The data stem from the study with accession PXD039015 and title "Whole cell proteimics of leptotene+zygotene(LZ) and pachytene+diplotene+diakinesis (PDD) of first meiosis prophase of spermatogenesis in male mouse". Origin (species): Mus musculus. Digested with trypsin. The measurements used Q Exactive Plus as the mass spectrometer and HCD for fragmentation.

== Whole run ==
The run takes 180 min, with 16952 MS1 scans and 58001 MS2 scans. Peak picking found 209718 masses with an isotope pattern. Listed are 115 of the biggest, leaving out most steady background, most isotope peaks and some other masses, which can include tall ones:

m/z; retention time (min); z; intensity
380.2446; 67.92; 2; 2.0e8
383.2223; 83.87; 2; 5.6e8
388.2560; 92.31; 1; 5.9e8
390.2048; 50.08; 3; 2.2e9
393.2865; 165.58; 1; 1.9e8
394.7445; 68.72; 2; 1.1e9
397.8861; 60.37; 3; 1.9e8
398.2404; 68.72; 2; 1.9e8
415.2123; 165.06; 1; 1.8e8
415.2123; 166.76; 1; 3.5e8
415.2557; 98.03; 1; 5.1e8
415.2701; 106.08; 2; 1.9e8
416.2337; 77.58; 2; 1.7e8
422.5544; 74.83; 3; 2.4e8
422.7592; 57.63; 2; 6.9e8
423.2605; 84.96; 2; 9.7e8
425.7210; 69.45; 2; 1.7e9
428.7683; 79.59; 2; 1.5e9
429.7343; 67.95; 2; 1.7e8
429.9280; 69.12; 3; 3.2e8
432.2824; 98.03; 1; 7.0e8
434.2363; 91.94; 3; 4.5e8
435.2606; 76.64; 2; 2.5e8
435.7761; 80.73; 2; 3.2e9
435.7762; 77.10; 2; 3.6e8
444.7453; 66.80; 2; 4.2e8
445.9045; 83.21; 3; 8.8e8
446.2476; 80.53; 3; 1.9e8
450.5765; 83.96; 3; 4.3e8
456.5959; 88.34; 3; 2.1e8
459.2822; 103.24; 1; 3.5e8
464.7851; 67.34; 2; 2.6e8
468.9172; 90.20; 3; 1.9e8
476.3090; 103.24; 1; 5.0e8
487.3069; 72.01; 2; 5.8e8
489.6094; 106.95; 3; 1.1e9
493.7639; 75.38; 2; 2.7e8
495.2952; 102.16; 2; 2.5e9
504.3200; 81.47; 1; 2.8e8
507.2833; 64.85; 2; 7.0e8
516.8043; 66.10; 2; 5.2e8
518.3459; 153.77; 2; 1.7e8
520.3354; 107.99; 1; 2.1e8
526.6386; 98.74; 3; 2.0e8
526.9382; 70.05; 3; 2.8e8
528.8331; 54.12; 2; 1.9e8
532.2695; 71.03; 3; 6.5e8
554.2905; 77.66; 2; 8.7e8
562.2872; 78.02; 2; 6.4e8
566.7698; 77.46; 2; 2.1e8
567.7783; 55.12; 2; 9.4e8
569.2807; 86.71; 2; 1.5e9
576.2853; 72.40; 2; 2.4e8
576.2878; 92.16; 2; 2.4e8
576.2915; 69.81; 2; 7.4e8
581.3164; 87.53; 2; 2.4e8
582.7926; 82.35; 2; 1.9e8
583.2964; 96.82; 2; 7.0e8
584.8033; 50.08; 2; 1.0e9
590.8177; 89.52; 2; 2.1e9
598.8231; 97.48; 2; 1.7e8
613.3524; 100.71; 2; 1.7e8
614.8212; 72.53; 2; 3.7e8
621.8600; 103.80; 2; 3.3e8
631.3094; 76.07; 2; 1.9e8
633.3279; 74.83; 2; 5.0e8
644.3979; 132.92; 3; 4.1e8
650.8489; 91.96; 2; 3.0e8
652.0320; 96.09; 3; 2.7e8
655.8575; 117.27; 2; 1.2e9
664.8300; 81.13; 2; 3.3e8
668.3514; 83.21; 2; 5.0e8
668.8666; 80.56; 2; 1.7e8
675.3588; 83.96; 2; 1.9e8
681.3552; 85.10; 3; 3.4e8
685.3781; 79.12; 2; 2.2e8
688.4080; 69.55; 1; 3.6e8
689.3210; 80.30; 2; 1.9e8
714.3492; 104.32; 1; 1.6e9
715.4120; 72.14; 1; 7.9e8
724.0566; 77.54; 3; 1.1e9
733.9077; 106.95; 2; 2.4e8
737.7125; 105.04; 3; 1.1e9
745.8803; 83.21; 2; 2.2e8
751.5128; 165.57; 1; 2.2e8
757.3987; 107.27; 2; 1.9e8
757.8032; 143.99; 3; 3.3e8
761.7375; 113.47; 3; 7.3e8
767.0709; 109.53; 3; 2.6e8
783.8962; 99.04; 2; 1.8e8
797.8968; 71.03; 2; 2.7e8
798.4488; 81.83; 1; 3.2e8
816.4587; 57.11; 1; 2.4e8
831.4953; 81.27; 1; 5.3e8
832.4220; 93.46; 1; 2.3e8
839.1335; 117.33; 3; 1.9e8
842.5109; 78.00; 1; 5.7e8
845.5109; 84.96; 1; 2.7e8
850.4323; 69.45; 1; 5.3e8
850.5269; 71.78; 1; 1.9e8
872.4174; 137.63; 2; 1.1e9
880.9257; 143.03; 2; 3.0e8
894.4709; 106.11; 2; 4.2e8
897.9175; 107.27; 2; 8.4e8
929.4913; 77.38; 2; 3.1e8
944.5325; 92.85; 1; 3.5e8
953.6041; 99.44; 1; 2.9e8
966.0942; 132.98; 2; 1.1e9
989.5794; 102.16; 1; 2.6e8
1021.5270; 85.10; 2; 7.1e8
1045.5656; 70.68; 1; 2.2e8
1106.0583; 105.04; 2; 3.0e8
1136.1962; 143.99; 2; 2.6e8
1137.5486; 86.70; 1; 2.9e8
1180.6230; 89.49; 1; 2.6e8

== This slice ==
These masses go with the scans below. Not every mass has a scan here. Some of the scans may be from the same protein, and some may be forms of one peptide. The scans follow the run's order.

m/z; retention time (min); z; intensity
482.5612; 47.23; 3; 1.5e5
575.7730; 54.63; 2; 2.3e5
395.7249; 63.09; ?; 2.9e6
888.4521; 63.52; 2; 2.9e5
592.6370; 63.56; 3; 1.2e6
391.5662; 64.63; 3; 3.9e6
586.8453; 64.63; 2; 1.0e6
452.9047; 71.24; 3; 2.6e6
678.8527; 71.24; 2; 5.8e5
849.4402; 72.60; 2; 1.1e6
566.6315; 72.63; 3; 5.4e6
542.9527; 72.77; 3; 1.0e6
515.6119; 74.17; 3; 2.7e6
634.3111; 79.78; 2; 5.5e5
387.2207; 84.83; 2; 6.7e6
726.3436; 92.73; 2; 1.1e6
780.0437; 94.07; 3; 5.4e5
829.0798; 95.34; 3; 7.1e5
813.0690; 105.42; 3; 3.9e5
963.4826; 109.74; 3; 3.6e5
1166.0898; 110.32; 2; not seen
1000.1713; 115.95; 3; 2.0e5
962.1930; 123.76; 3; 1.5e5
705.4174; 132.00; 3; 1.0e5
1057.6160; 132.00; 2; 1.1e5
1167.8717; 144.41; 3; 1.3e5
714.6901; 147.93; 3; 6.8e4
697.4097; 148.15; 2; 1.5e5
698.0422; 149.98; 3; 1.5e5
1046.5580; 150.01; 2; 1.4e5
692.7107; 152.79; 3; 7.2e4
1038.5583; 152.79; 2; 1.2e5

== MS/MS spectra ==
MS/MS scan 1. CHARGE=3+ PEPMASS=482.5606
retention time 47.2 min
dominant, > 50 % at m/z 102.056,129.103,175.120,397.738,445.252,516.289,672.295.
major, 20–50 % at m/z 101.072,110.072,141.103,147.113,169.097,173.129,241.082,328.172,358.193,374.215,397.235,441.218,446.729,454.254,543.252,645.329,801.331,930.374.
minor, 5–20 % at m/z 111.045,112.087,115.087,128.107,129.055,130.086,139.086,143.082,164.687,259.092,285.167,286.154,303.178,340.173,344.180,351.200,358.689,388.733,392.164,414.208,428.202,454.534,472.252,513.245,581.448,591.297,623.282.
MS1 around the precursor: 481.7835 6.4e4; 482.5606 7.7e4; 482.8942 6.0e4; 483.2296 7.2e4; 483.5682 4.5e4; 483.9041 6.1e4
Best hit: RQEEEEEAAAQR (almost certain, 99%)
From: 28S rRNA (uridine-N(3))-methyltransferase (Spout1, Q3UHX9)
Marked peaks:
y1 175.120
y2 303.178
y3 374.215
y4 445.252
y5 516.289
y6 645.329
b2 285.167
b3 414.208
b4 543.252
b5 672.295
b6 801.331
b7 930.374
y2-NH3 286.154
b6-H2O++ 392.164
Imm-Q 101.072
Imm-E 102.056
Imm-R-NH3 112.087

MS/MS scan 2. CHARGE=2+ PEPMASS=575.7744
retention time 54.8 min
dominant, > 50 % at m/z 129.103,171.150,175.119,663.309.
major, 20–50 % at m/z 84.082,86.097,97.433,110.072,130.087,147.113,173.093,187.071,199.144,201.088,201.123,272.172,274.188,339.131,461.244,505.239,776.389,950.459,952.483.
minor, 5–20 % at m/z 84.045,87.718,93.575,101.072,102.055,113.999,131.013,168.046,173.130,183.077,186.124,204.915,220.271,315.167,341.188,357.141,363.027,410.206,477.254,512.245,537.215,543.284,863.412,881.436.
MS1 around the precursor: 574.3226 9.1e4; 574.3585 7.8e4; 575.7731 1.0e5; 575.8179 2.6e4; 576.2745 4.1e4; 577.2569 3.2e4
Best hit: EASSLSANTDR (almost certain, 99%)
From: Protein FAM135A (Fam135a, Q6NS59)
Marked peaks:
y1 175.119
y4 505.239
y6 663.309
y7 776.389
y9 950.459
b2 201.088
b2-H2O 183.077
b4-H2O 357.141
a1 102.055
a2 173.093
Imm-E-H2O 84.045
Imm-L/I 86.097

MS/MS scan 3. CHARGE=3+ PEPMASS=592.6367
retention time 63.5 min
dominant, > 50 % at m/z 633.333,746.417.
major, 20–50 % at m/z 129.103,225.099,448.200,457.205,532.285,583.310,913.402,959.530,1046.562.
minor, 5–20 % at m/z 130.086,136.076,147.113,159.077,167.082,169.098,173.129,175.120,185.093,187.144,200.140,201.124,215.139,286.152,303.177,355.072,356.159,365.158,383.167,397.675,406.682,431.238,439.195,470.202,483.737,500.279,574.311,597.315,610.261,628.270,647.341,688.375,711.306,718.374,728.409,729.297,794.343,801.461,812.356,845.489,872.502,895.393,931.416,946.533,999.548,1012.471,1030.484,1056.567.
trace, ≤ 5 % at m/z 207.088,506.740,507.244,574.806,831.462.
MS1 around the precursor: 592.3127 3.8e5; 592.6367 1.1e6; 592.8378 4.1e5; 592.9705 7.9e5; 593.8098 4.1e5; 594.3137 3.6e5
Best hit: SASHSSATTTVLTTQQR (almost certain, 99%)
From: Dual E2 ubiquitin-conjugating enzyme/E3 ubiquitin-protein ligase BIRC6 (Birc6, O88738)
Marked peaks:
y1 175.120
y2 303.177
y3 431.238
y4 532.285
y5 633.333
y6 746.417
y7 845.489
y8 946.533
b2 159.077
b4 383.167
b5 470.202
b7 628.270
b8++ 365.158
b10 931.416
b11 1030.484
y2-NH3 286.152
y6-H2O 728.409
b7-H2O 610.261
b8-H2O 711.306
b8-H2O++ 356.159
b9-H2O 812.356
b9-H2O++ 406.682
b10-H2O 913.402
b10-H2O++ 457.205
b11-H2O 1012.471
b11-H2O++ 506.740
internal TV-CO 173.129
internal LT-CO 187.144
internal TV 201.124
internal SH-H2O 207.088
internal LT 215.139
internal SH 225.099
b11-H2O++ M+1 507.244
Likely co-fragmented peptide: KGPALAIQSGDK (2+), giving y1 147.113, y6 647.341, y7 718.374, y8 831.462, y10 999.548, y11 1056.567

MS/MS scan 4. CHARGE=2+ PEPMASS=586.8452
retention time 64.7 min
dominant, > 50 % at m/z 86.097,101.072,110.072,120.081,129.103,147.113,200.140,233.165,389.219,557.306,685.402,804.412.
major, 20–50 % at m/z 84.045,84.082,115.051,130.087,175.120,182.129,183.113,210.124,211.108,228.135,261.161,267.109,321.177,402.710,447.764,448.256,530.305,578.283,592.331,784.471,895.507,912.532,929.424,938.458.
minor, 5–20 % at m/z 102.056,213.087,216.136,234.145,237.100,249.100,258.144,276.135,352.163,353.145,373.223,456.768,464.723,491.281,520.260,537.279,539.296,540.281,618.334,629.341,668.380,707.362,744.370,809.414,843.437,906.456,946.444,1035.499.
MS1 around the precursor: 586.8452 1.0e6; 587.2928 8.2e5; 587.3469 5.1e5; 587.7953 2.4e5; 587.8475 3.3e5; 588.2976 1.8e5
Best hit: LFQVKPANQK (almost certain, 99%)
From: Meiosis-specific coiled-coil domain-containing protein MEIOC (Meioc, A2AG06)
Marked peaks:
y1 147.113
y5 557.306
y6 685.402
y8 912.532
y8++ 456.768
y9++ 530.305
b2 261.161
b3 389.219
b7 784.471
y1-H2O 129.103
y1-NH3 130.087
y2-NH3 258.144
y5-NH3 540.281
y6-NH3 668.380
y8-NH3 895.507
y8-NH3++ 448.256
a2 233.165
Imm-Q-NH3 84.045
Imm-K-NH3 84.082
Imm-L/I 86.097
Imm-Q 101.072
Imm-F 120.081

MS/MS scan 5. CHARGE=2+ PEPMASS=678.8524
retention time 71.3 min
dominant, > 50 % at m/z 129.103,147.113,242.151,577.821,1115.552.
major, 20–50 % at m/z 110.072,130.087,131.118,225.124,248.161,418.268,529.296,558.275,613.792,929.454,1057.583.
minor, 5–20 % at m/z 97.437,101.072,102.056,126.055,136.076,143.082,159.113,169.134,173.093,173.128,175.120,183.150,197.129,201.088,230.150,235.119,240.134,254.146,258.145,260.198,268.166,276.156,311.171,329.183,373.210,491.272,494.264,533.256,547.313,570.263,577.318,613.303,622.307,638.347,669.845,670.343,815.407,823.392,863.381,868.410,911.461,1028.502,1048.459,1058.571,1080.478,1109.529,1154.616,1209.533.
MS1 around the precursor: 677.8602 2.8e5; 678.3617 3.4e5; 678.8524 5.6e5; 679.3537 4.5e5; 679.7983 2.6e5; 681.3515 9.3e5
Best hit: IQSVNHMEGLTK (almost certain, 99%)
From: Meiosis-specific coiled-coil domain-containing protein MEIOC (Meioc, A2AG06)
Marked peaks:
y1 147.113
y2 248.161
y4 418.268
y5 547.313
y7 815.407
y8 929.454
y10 1115.552
y10++ 558.275
y11++ 622.307
b2 242.151
b3 329.183
b10 1109.529
y1-H2O 129.103
y1-NH3 130.087
y2-H2O 230.150
y5-H2O 529.296
y11-H2O++ 613.303
y11-NH3++ 613.792
b2-NH3 225.124
b3-H2O 311.171
precursor-H2O++ 669.845
precursor-NH3++ 670.343
Imm-Q 101.072
Imm-E 102.056
Imm-H 110.072

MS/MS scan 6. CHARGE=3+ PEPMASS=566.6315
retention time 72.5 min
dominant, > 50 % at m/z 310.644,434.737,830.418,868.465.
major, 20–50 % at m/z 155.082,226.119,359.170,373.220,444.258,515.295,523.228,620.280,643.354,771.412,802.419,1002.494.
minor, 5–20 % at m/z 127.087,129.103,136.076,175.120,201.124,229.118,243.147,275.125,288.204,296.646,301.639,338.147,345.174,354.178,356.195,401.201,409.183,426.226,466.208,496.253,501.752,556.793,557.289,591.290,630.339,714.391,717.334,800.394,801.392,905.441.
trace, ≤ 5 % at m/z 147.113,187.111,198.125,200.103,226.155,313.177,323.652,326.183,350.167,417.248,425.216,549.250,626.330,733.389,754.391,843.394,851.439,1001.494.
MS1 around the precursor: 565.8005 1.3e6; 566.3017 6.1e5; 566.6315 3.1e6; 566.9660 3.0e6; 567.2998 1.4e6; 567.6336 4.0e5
Best hit: AEHAGGPPLPGAQAAPTR (almost certain, 99%)
From: a variant or close relative of Predicted gene, 21928 (Gm21928, A0ABA7IXB9)
Marked peaks:
y1 175.120
y3 373.220
y3++ 187.111
y4 444.258
y5 515.295
y6 643.354
y7 714.391
y8 771.412
y9 868.465
y9++ 434.737
b3 338.147
b4 409.183
b5 466.208
b6 523.228
b7 620.280
b7++ 310.644
b8 717.334
b8++ 359.170
b9 830.418
y3-NH3 356.195
y6-NH3 626.330
y6-H2O++ 313.177
y8-NH3 754.391
y9-NH3 851.439
y9-NH3++ 426.226
b7-H2O++ 301.639
b8-H2O++ 350.167
a9 802.419
internal GP-CO 127.087
internal GP 155.082
internal AQ 200.103
internal PGA 226.119
internal PGAQ 354.178
internal PGAQA 425.216
internal PGAQAA 496.253

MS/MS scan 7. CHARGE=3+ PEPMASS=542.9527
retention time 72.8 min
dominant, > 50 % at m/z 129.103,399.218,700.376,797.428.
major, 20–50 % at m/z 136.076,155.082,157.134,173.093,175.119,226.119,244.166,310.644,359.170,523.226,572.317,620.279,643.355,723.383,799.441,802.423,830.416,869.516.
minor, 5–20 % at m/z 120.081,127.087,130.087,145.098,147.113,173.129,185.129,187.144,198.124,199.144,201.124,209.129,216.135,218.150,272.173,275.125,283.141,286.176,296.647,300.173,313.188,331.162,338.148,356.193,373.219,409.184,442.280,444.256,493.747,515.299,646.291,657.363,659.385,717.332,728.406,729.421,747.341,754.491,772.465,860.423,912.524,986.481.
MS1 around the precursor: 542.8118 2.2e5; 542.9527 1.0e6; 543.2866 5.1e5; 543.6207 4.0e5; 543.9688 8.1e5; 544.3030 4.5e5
Best hit: AEHAGGPPLPGAGAAPTR (almost certain, 99%)
From: Predicted gene, 21928 (Gm21928, A0ABA7IXB9)
Marked peaks:
y1 175.119
y3 373.219
y4 444.256
y5 515.299
y6 572.317
y7 643.355
y8 700.376
y9 797.428
y9++ 399.218
b3 338.148
b4 409.184
b6 523.226
b7 620.279
b7++ 310.644
b8 717.332
b8++ 359.170
b9 830.416
y3-NH3 356.193
a2 173.093
a9 802.423
internal GP-CO 127.087
internal GP 155.082
internal PGA 226.119
internal AGGP 283.141
Likely co-fragmented peptide: TALAATNPAVR (2+), giving b3 286.176, y4 442.280, y7 728.406, y8 799.441, y9 912.524

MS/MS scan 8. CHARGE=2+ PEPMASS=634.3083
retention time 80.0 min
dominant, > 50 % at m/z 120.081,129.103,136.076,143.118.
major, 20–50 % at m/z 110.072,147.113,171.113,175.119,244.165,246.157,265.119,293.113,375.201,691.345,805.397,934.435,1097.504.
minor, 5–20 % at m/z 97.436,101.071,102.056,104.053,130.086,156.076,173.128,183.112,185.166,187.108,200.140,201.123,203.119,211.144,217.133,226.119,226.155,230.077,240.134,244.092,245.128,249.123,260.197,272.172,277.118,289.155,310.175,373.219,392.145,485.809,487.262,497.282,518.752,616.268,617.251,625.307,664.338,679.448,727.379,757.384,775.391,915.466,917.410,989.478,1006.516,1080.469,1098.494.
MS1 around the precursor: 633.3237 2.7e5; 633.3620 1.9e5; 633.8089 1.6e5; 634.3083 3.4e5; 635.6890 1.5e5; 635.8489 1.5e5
Best hit: AVYENGFNTPR (almost certain, 99%)
From: Peroxidasin homolog (Pxdn, Q3UQ28)
Marked peaks:
y1 175.119
y2 272.172
y3 373.219
y4 487.262
y6 691.345
y7 805.397
y8 934.435
y9 1097.504
b2 171.113
y8-NH3 917.410
y9-NH3 1080.469
b6-H2O 616.268
b6-NH3 617.251
a2 143.118
precursor-H2O++ 625.307
internal EN 244.092
internal YE-CO 265.119
internal YE 293.113
Imm-E 102.056
Imm-F 120.081
Imm-Y 136.076

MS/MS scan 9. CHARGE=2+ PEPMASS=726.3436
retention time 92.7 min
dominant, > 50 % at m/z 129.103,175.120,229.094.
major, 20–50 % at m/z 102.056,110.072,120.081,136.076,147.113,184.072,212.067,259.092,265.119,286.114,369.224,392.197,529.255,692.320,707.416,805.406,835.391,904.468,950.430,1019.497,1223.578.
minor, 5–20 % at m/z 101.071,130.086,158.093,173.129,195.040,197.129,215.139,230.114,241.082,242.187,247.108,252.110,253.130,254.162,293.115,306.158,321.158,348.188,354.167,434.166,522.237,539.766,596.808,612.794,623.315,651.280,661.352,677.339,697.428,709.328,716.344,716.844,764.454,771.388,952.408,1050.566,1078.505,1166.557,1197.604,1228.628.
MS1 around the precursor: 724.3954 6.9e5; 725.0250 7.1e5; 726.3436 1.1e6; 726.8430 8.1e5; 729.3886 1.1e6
Best hit: NNGFDVLYHNMK (almost certain, 99%)
From: F-BAR domain only protein 2 (Fcho2, Q3UQN2)
Marked peaks:
y1 147.113
y3 392.197
y4 529.255
y5 692.320
y6 805.406
y7 904.468
y8 1019.497
y9 1166.557
y10 1223.578
b2 229.094
b3 286.114
y1-H2O 129.103
y1-NH3 130.086
b2-NH3 212.067
b9-NH3++ 522.237
internal NGFD 434.166
Imm-H 110.072
Imm-F 120.081
Imm-Y 136.076

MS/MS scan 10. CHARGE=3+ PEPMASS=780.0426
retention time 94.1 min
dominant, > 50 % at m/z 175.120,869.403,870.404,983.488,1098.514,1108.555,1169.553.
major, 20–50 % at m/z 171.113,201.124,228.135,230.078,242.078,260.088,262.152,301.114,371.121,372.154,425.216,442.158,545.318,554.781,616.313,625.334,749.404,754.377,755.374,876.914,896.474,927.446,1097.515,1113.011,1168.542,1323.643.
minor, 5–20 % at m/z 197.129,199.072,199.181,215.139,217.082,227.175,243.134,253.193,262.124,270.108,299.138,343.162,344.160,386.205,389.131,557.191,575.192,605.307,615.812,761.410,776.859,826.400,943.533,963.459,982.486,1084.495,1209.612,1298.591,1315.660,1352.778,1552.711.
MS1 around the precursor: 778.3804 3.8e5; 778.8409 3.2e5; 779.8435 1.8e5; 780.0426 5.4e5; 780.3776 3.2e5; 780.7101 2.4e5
Best hit: IGGDAATTVNN(deam)NTPDFGFGGQKR (about even, 50%); else IGGDAATTVN(deam)NNTPDFGFGGQKR (about even, 40%); else IGGDAATTVNNN(deam)TPDFGFGGQKR (less likely, 10%)
From: Far upstream element-binding protein 2 (Khsrp, Q3U0V1)
Marked peaks (first sequence):
y1 175.120
y5 545.318
y7 749.404
y8 896.474
y10 1108.555
y10++ 554.781
y11 1209.612
y11++ 605.307
y12 1323.643
y14 1552.711
y14++ 776.859
y15++ 826.400
y16++ 876.914
y17++ 927.446
y21++ 1084.495
y22++ 1113.011
b2 171.113
b3 228.135
b4 343.162
precursor++ 1169.553
internal GGD 230.078
internal GGDA 301.114

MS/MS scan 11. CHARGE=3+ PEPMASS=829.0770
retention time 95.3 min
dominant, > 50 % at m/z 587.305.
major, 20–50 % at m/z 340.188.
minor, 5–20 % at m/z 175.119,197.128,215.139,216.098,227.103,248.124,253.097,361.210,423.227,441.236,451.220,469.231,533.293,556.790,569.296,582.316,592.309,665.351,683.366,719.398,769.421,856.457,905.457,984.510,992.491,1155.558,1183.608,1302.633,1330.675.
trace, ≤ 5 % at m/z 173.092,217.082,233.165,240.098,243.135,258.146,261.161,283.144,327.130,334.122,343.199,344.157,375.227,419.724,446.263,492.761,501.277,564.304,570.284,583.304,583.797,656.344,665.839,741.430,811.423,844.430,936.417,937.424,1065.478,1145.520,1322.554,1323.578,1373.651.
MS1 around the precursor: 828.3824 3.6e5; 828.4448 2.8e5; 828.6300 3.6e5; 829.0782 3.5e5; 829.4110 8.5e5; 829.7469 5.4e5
Best hit: RPVDTSISQQAFYSGESVSAVEK (highly likely, 90%)
From: Meiosis-specific coiled-coil domain-containing protein MEIOC (Meioc, A2AG06)
Marked peaks:
y3 375.227
y4 446.263
y5 533.293
y7 719.398
y9 905.457
y10 992.491
y11 1155.558
y12 1302.633
y13 1373.651
b5 569.296
b6 656.344
b7 769.421
b8 856.457
b9 984.510
b9++ 492.761
b10++ 556.790
b11 1183.608
b11++ 592.309
b12 1330.675
b12++ 665.839
y2-H2O 258.146
b8-H2O++ 419.724
b11-H2O++ 583.304
b11-NH3++ 583.797
a7 741.430
internal SQQ 344.157

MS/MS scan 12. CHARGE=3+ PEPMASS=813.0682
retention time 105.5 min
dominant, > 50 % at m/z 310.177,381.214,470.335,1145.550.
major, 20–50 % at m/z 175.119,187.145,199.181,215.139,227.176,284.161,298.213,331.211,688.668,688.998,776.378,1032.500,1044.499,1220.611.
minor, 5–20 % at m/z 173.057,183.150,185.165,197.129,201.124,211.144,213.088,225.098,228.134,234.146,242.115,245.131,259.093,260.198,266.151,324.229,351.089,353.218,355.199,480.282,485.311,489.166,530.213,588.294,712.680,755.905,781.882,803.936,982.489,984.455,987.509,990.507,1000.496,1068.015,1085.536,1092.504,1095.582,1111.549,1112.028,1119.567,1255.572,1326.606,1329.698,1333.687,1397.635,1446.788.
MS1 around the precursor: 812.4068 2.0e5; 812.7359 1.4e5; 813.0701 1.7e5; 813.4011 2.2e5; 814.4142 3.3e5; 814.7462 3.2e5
Best hit: ITSAPDM(ox)EEILTESESKLDGVR with an M+1 precursor (highly likely, 90%)
From: Translin-associated protein X (Tsnax, Q9QZE7)
Marked peaks:
y1 175.119
y3 331.211
y9 990.507
y10 1119.567
y11 1220.611
y12 1333.687
y13 1446.788
y18++ 1032.500
y19++ 1068.015
y20++ 1111.549
b2 215.139
y18-CH4SO++ 1000.496
b2-H2O 197.129
b3-H2O 284.161
b4-H2O 355.199
b19-H2O++ 1044.499
a2 187.145
internal PDM(ox)E 489.166

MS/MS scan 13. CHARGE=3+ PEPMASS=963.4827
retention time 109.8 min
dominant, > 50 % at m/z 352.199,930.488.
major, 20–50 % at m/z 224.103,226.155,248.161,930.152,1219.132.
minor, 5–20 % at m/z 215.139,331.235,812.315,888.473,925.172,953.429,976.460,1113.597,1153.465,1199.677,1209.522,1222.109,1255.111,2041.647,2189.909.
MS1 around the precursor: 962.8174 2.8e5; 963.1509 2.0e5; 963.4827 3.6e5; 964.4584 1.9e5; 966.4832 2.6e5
Best hit: no peptide assigned

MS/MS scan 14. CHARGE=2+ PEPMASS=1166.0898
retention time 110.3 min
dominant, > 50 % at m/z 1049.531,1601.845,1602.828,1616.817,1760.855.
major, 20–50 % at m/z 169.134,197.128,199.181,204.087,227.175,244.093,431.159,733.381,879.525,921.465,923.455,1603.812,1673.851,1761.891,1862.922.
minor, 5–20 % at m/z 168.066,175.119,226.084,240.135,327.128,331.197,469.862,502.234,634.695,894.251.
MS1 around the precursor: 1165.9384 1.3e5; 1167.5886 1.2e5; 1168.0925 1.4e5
Best hit: LLNETSGPEDLIQTSSTEQLR (highly likely, 90%)
From: Dual E2 ubiquitin-conjugating enzyme/E3 ubiquitin-protein ligase BIRC6 (Birc6, O88738)
Marked peaks:
y1 175.119
y6 733.381
y8 921.465
y9 1049.531
y14 1616.817
y15 1673.851
y16 1760.855
b2 227.175
b9-H2O 923.455
a2 199.181
internal NE-H2O 226.084
internal NE 244.093

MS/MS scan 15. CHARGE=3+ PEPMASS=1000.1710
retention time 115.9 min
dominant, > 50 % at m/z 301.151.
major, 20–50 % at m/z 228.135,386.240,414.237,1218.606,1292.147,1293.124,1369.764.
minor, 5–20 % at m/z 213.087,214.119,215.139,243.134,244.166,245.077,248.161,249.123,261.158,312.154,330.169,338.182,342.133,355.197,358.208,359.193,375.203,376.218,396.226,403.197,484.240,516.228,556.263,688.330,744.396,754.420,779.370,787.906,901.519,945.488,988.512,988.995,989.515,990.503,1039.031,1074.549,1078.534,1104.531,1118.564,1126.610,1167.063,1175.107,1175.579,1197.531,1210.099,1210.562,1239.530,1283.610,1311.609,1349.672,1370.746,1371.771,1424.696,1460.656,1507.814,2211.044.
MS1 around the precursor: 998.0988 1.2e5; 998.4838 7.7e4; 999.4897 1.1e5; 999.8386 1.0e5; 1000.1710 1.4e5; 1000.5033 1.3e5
Best hit: SVNLFSNSATSSGGISLNRPTWMNVQTK with an M+2 precursor (highly likely, 90%)
From: Meiosis-specific coiled-coil domain-containing protein MEIOC (Meioc, A2AG06)
Marked peaks:
y2 248.161
y3 376.218
y9 1104.531
y12++ 744.396
y13++ 787.906
y18++ 988.512
y19++ 1039.031
y20++ 1074.549
y22++ 1175.107
y23++ 1218.606
y24++ 1292.147
b3 301.151
b4 414.237
y3-H2O 358.208
y3-NH3 359.193
y23-NH3++ 1210.099
y24-NH3++ 1283.610
b4-H2O 396.226
a4 386.240
internal VN 214.119
internal NL 228.135
internal LF 261.158
internal NLF 375.203
internal PTWM 516.228

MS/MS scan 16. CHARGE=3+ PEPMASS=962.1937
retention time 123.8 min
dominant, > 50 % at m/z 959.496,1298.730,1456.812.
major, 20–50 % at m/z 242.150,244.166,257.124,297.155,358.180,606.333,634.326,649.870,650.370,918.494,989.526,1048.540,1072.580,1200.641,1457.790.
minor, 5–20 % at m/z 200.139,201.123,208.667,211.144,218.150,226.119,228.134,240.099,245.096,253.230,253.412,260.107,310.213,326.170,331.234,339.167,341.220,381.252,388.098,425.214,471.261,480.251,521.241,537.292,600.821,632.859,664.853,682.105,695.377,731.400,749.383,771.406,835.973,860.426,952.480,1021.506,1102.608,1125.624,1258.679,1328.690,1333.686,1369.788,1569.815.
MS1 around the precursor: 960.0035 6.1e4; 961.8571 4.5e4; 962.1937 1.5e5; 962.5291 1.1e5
Best hit: LPM(ox)LYPEVIQQVSAPVIASTTQEKPK with an M+1 precursor (about even, 60%); else PLM(ox)LYPEVIQQVSAPVIASTTQEKPK with an M+1 precursor (about even, 40%)
From: Dual E2 ubiquitin-conjugating enzyme/E3 ubiquitin-protein ligase BIRC6 (Birc6, O88738), if the peptide is right
Marked peaks (first sequence):
y2 244.166
y8 918.494
y9 989.526
y10 1102.608
y12 1298.730
y12++ 649.870
y13 1369.788
y14 1456.812
y21++ 1125.624
b2 211.144
b3 358.180
b4 471.261
b5 634.326
b7 860.426
b8 959.496
b9 1072.580
b10 1200.641
b11 1328.690
y4-H2O++ 242.150
a5 606.333
internal QV-CO 200.139
internal QV 228.134
internal PM(ox) 245.096
internal QQ 257.124
internal PVI 310.213
internal PEV 326.170
internal VIQ 341.220
internal APVI 381.252
internal PM(ox)LY 521.241
internal PEVIQQ 695.377
y12++ M+1 650.370

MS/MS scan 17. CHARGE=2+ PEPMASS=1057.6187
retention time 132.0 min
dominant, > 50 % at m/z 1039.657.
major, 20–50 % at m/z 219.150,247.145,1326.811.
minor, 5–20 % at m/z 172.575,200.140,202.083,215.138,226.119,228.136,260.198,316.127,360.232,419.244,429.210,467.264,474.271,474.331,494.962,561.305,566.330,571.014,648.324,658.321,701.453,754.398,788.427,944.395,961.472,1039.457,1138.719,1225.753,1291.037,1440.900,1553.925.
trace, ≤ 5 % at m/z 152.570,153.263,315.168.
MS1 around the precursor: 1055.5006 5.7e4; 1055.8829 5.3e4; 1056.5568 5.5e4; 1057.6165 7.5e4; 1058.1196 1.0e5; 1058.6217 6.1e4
Best hit: FVLNSNITSVPQIQVTLLK (almost certain, 99%)
From: Dual E2 ubiquitin-conjugating enzyme/E3 ubiquitin-protein ligase BIRC6 (Birc6, O88738)
Marked peaks:
y2 260.198
y4 474.331
y6 701.453
y9 1039.657
y10 1138.719
y11 1225.753
y12 1326.811
y14 1553.925
b2 247.145
b3 360.232
b4 474.271
b5 561.305
b7 788.427
b6-NH3 658.321
a2 219.150
internal LN-CO 200.140
internal NS 202.083
internal IT 215.138
internal PQ 226.119
internal LN 228.136
internal LNS 315.168
internal NSN 316.127
internal LNSN 429.210
internal PQIQ 467.264
internal PQIQV 566.330

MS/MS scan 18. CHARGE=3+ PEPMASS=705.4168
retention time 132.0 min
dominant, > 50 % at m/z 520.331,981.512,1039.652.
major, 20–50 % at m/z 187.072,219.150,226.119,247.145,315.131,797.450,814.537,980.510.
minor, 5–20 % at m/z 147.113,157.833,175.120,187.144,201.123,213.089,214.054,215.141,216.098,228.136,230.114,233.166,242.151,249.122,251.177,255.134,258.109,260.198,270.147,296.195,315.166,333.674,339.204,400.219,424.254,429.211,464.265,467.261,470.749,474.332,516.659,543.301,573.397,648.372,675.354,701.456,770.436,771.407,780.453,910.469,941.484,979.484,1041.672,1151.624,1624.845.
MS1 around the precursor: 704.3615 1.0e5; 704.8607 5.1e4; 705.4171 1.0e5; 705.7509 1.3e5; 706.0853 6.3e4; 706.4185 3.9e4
Same neutral mass as scan 17, at another charge and at about the same time. Shared peaks include scan 17's b2, y2, y4, y6 and y9.
Best hit: FVLNSNITSVPQIQVTLLK (almost certain, 99%)
From: Dual E2 ubiquitin-conjugating enzyme/E3 ubiquitin-protein ligase BIRC6 (Birc6, O88738)
Marked peaks:
y1 147.113
y2 260.198
y3++ 187.144
y4 474.332
y5 573.397
y6 701.456
y7 814.537
y9 1039.652
y9++ 520.331
b2 247.145
b6 675.354
b5-H2O 543.301
b7-NH3 771.407
a2 219.150
internal LNS 315.166
internal PQI 339.204
internal LNSN 429.211
internal PQIQ 467.261

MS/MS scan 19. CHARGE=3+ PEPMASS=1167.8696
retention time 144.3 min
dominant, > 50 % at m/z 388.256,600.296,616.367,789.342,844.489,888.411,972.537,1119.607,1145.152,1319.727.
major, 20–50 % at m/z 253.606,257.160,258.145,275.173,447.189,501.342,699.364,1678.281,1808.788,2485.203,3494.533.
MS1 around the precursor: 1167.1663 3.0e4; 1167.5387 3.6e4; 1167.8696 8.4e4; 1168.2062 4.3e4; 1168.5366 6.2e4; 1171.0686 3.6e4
Best hit: unidentified

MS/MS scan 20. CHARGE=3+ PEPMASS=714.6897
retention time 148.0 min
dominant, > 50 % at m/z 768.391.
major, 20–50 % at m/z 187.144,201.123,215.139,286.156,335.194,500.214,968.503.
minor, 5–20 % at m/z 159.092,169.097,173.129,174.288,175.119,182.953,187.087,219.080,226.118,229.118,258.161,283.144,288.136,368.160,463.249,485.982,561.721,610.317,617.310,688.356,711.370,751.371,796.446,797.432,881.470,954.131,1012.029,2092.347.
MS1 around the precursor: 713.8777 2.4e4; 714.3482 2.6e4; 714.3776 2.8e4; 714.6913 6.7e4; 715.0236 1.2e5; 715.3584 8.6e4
Best hit: VWSMLADLEESLGTFQSTK (almost certain, 99%)
From: Pre-mRNA-splicing factor SYF1 (Xab2, Q9DCD2)
Marked peaks:
y3 335.194
y4 463.249
y5 610.317
y6 711.370
y7 768.391
y8 881.470
y9 968.503
b2 286.156
b5 617.310
b6 688.356
y3-H2O++ 159.092
y7-NH3 751.371
a2 258.161
internal SL-CO 173.129
internal SL 201.123
internal SM 219.080
internal DL 229.118

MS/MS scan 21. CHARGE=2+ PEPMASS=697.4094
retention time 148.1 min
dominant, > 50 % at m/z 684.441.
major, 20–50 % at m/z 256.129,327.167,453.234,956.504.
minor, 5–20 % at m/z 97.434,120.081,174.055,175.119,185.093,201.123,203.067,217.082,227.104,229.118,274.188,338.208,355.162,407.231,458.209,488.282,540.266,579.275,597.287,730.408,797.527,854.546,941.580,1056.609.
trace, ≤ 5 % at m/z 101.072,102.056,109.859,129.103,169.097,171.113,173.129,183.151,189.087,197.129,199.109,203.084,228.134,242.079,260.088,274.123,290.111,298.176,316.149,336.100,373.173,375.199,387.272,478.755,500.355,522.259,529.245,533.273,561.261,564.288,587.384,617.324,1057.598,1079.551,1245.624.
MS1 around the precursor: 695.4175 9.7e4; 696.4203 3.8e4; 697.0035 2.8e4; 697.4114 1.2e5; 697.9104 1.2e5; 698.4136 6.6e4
Best hit: (pyro)-QLLDSGLPSLLVR (almost certain, 99%)
From: Dual E2 ubiquitin-conjugating enzyme/E3 ubiquitin-protein ligase BIRC6 (Birc6, O88738)
Marked peaks:
y1 175.119
y2 274.188
y3 387.272
y4 500.355
y5 587.384
y6 684.441
y7 797.527
y8 854.546
y9 941.580
y10 1056.609
b3 338.208
b4 453.234
b5 540.266
b6 597.287
b5-H2O 522.259
b6-H2O 579.275
a2 197.129
internal GL 171.113
internal SL-CO 173.129
internal PS 185.093
internal SL 201.123
internal DS 203.067
internal LD 229.118
internal DSG-H2O 242.079
internal DSG 260.088
internal LPS 298.176
internal LDS 316.149
internal LDSG 373.173
Imm-Q 101.072

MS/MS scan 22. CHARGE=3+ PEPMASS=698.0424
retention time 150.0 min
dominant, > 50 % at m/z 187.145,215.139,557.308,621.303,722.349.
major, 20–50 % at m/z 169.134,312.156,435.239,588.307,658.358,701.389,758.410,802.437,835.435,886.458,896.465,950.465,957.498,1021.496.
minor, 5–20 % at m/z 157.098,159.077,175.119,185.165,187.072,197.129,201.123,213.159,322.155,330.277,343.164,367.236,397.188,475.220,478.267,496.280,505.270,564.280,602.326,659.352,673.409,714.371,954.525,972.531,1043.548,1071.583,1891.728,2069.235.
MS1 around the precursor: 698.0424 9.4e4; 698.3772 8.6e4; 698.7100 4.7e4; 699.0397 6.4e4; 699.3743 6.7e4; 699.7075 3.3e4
Best hit: LTPVDYLLGVADLTGELM(ox)R (almost certain, 99%)
From: Translin-associated protein X (Tsnax, Q9QZE7)
Marked peaks:
y1 175.119
y2 322.155
y3 435.239
y4 564.280
y5 621.303
y6 722.349
y7 835.435
y8 950.465
y9 1021.496
b2 215.139
b7 802.437
b9 972.531
y5-CH4SO 557.308
y8-CH4SO 886.458
y9-CH4SO 957.498
b2-H2O 197.129
b9-H2O 954.525
a2 187.145
internal GV 157.098
internal TG 159.077
internal AD 187.072
internal PVD 312.156
internal GVAD 343.164
internal PVDY 475.220
internal DYLL 505.270
internal PVDYL 588.307
internal PVDYLL 701.389

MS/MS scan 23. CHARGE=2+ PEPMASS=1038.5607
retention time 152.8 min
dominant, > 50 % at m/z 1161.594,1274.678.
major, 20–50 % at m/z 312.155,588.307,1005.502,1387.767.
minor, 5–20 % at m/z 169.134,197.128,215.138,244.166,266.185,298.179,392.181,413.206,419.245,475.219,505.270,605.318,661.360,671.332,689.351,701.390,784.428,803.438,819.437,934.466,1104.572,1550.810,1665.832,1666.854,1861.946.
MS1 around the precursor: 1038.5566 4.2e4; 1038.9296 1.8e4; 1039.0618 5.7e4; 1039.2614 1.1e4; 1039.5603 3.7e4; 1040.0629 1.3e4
Relative to scan 22, this peptide measures about 16.00 Da lighter. The peaks in common include scan 22's b2. Moved by the same mass: scan 22's y3 to 419.245, y5 to 605.318, y7 to 819.437, y8 to 934.466, y9 to 1005.502.
Best hit: LTPVDYLLGVADLTGELMR (almost certain, 99%)
From: Translin-associated protein X (Tsnax, Q9QZE7)
Marked peaks:
y3 419.245
y5 605.318
y7 819.437
y8 934.466
y9 1005.502
y10 1104.572
y11 1161.594
y12 1274.678
y13 1387.767
y14 1550.810
y15 1665.832
y17 1861.946
b2 215.138
b6 689.351
b2-H2O 197.128
b6-H2O 671.332
b7-H2O 784.428
a6 661.360
internal TPV 298.179
internal PVD 312.155
internal DYL 392.181
internal TPVD 413.206
internal PVDY 475.219
internal PVDYLL 701.390

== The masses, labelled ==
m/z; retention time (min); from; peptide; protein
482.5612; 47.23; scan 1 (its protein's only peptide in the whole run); RQEEEEEAAAQR; Spout1 (rests on one peptide)
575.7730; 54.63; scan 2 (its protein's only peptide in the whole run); EASSLSANTDR; Fam135a (rests on one peptide)
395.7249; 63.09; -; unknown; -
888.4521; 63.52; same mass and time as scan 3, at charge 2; SASHSSATTTVLTTQQR; Birc6
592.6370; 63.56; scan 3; SASHSSATTTVLTTQQR; Birc6
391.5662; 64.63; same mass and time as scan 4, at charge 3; LFQVKPANQK; Meioc
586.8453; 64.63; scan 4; LFQVKPANQK; Meioc
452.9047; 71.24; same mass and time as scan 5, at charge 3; IQSVNHMEGLTK; Meioc
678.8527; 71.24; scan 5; IQSVNHMEGLTK; Meioc
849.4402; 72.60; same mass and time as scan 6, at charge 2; AEHAGGPPLPGAQAAPTR; a variant or close relative of Predicted gene, 21928 (A0ABA7IXB9)
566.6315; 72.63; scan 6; AEHAGGPPLPGAQAAPTR; a variant or close relative of Predicted gene, 21928 (A0ABA7IXB9)
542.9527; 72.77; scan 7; AEHAGGPPLPGAGAAPTR; Predicted gene, 21928 (A0ABA7IXB9)
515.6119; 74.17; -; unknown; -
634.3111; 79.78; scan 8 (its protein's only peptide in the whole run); AVYENGFNTPR; Pxdn (rests on one peptide)
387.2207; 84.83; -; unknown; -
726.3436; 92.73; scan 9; NNGFDVLYHNMK; Fcho2
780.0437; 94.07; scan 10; IGGDAATTVNN(deam)NTPDFGFGGQKR (site uncertain); Khsrp
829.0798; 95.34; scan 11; RPVDTSISQQAFYSGESVSAVEK; Meioc
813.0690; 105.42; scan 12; ITSAPDM(ox)EEILTESESKLDGVR with an M+1 precursor; Tsnax
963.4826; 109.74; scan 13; unknown; -
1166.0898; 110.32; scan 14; LLNETSGPEDLIQTSSTEQLR; Birc6
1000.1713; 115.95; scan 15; SVNLFSNSATSSGGISLNRPTWMNVQTK with an M+2 precursor; Meioc
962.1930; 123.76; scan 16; LPM(ox)LYPEVIQQVSAPVIASTTQEKPK with an M+1 precursor (uncertain); Birc6, if the peptide is right
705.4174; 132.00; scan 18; FVLNSNITSVPQIQVTLLK; Birc6
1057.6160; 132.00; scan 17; FVLNSNITSVPQIQVTLLK; Birc6
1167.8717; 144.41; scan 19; unknown; -
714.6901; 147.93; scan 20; VWSMLADLEESLGTFQSTK; Xab2
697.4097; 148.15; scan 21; (pyro)-QLLDSGLPSLLVR; Birc6
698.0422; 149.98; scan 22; LTPVDYLLGVADLTGELM(ox)R; Tsnax
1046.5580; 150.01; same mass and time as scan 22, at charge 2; LTPVDYLLGVADLTGELM(ox)R; Tsnax
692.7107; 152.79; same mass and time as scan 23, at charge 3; LTPVDYLLGVADLTGELMR; Tsnax
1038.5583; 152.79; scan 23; LTPVDYLLGVADLTGELMR; Tsnax

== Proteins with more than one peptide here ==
- Scans 3, 14, 17, 18 and 21: 4 peptides of Dual E2 ubiquitin-conjugating enzyme/E3 ubiquitin-protein ligase BIRC6 (Birc6, O88738). These scans cover residues 1112-1130, 2018-2038, 3648-3660 and 3763-3779 of its 4882 residues. Scan 16 may belong here too.
- Scans 4, 5, 11 and 15: 4 peptides of Meiosis-specific coiled-coil domain-containing protein MEIOC (Meioc, A2AG06). These scans cover residues 189-211, 376-385, 463-490 and 562-573 of its 965 residues.
- Scans 6 and 7: 2 peptides of Predicted gene, 21928 (Gm21928, A0ABA7IXB9) or of its close relatives.
- Scans 12, 22 and 23: 2 peptides of Translin-associated protein X (Tsnax, Q9QZE7). These scans cover residues 77-98 and 182-200 of its 290 residues.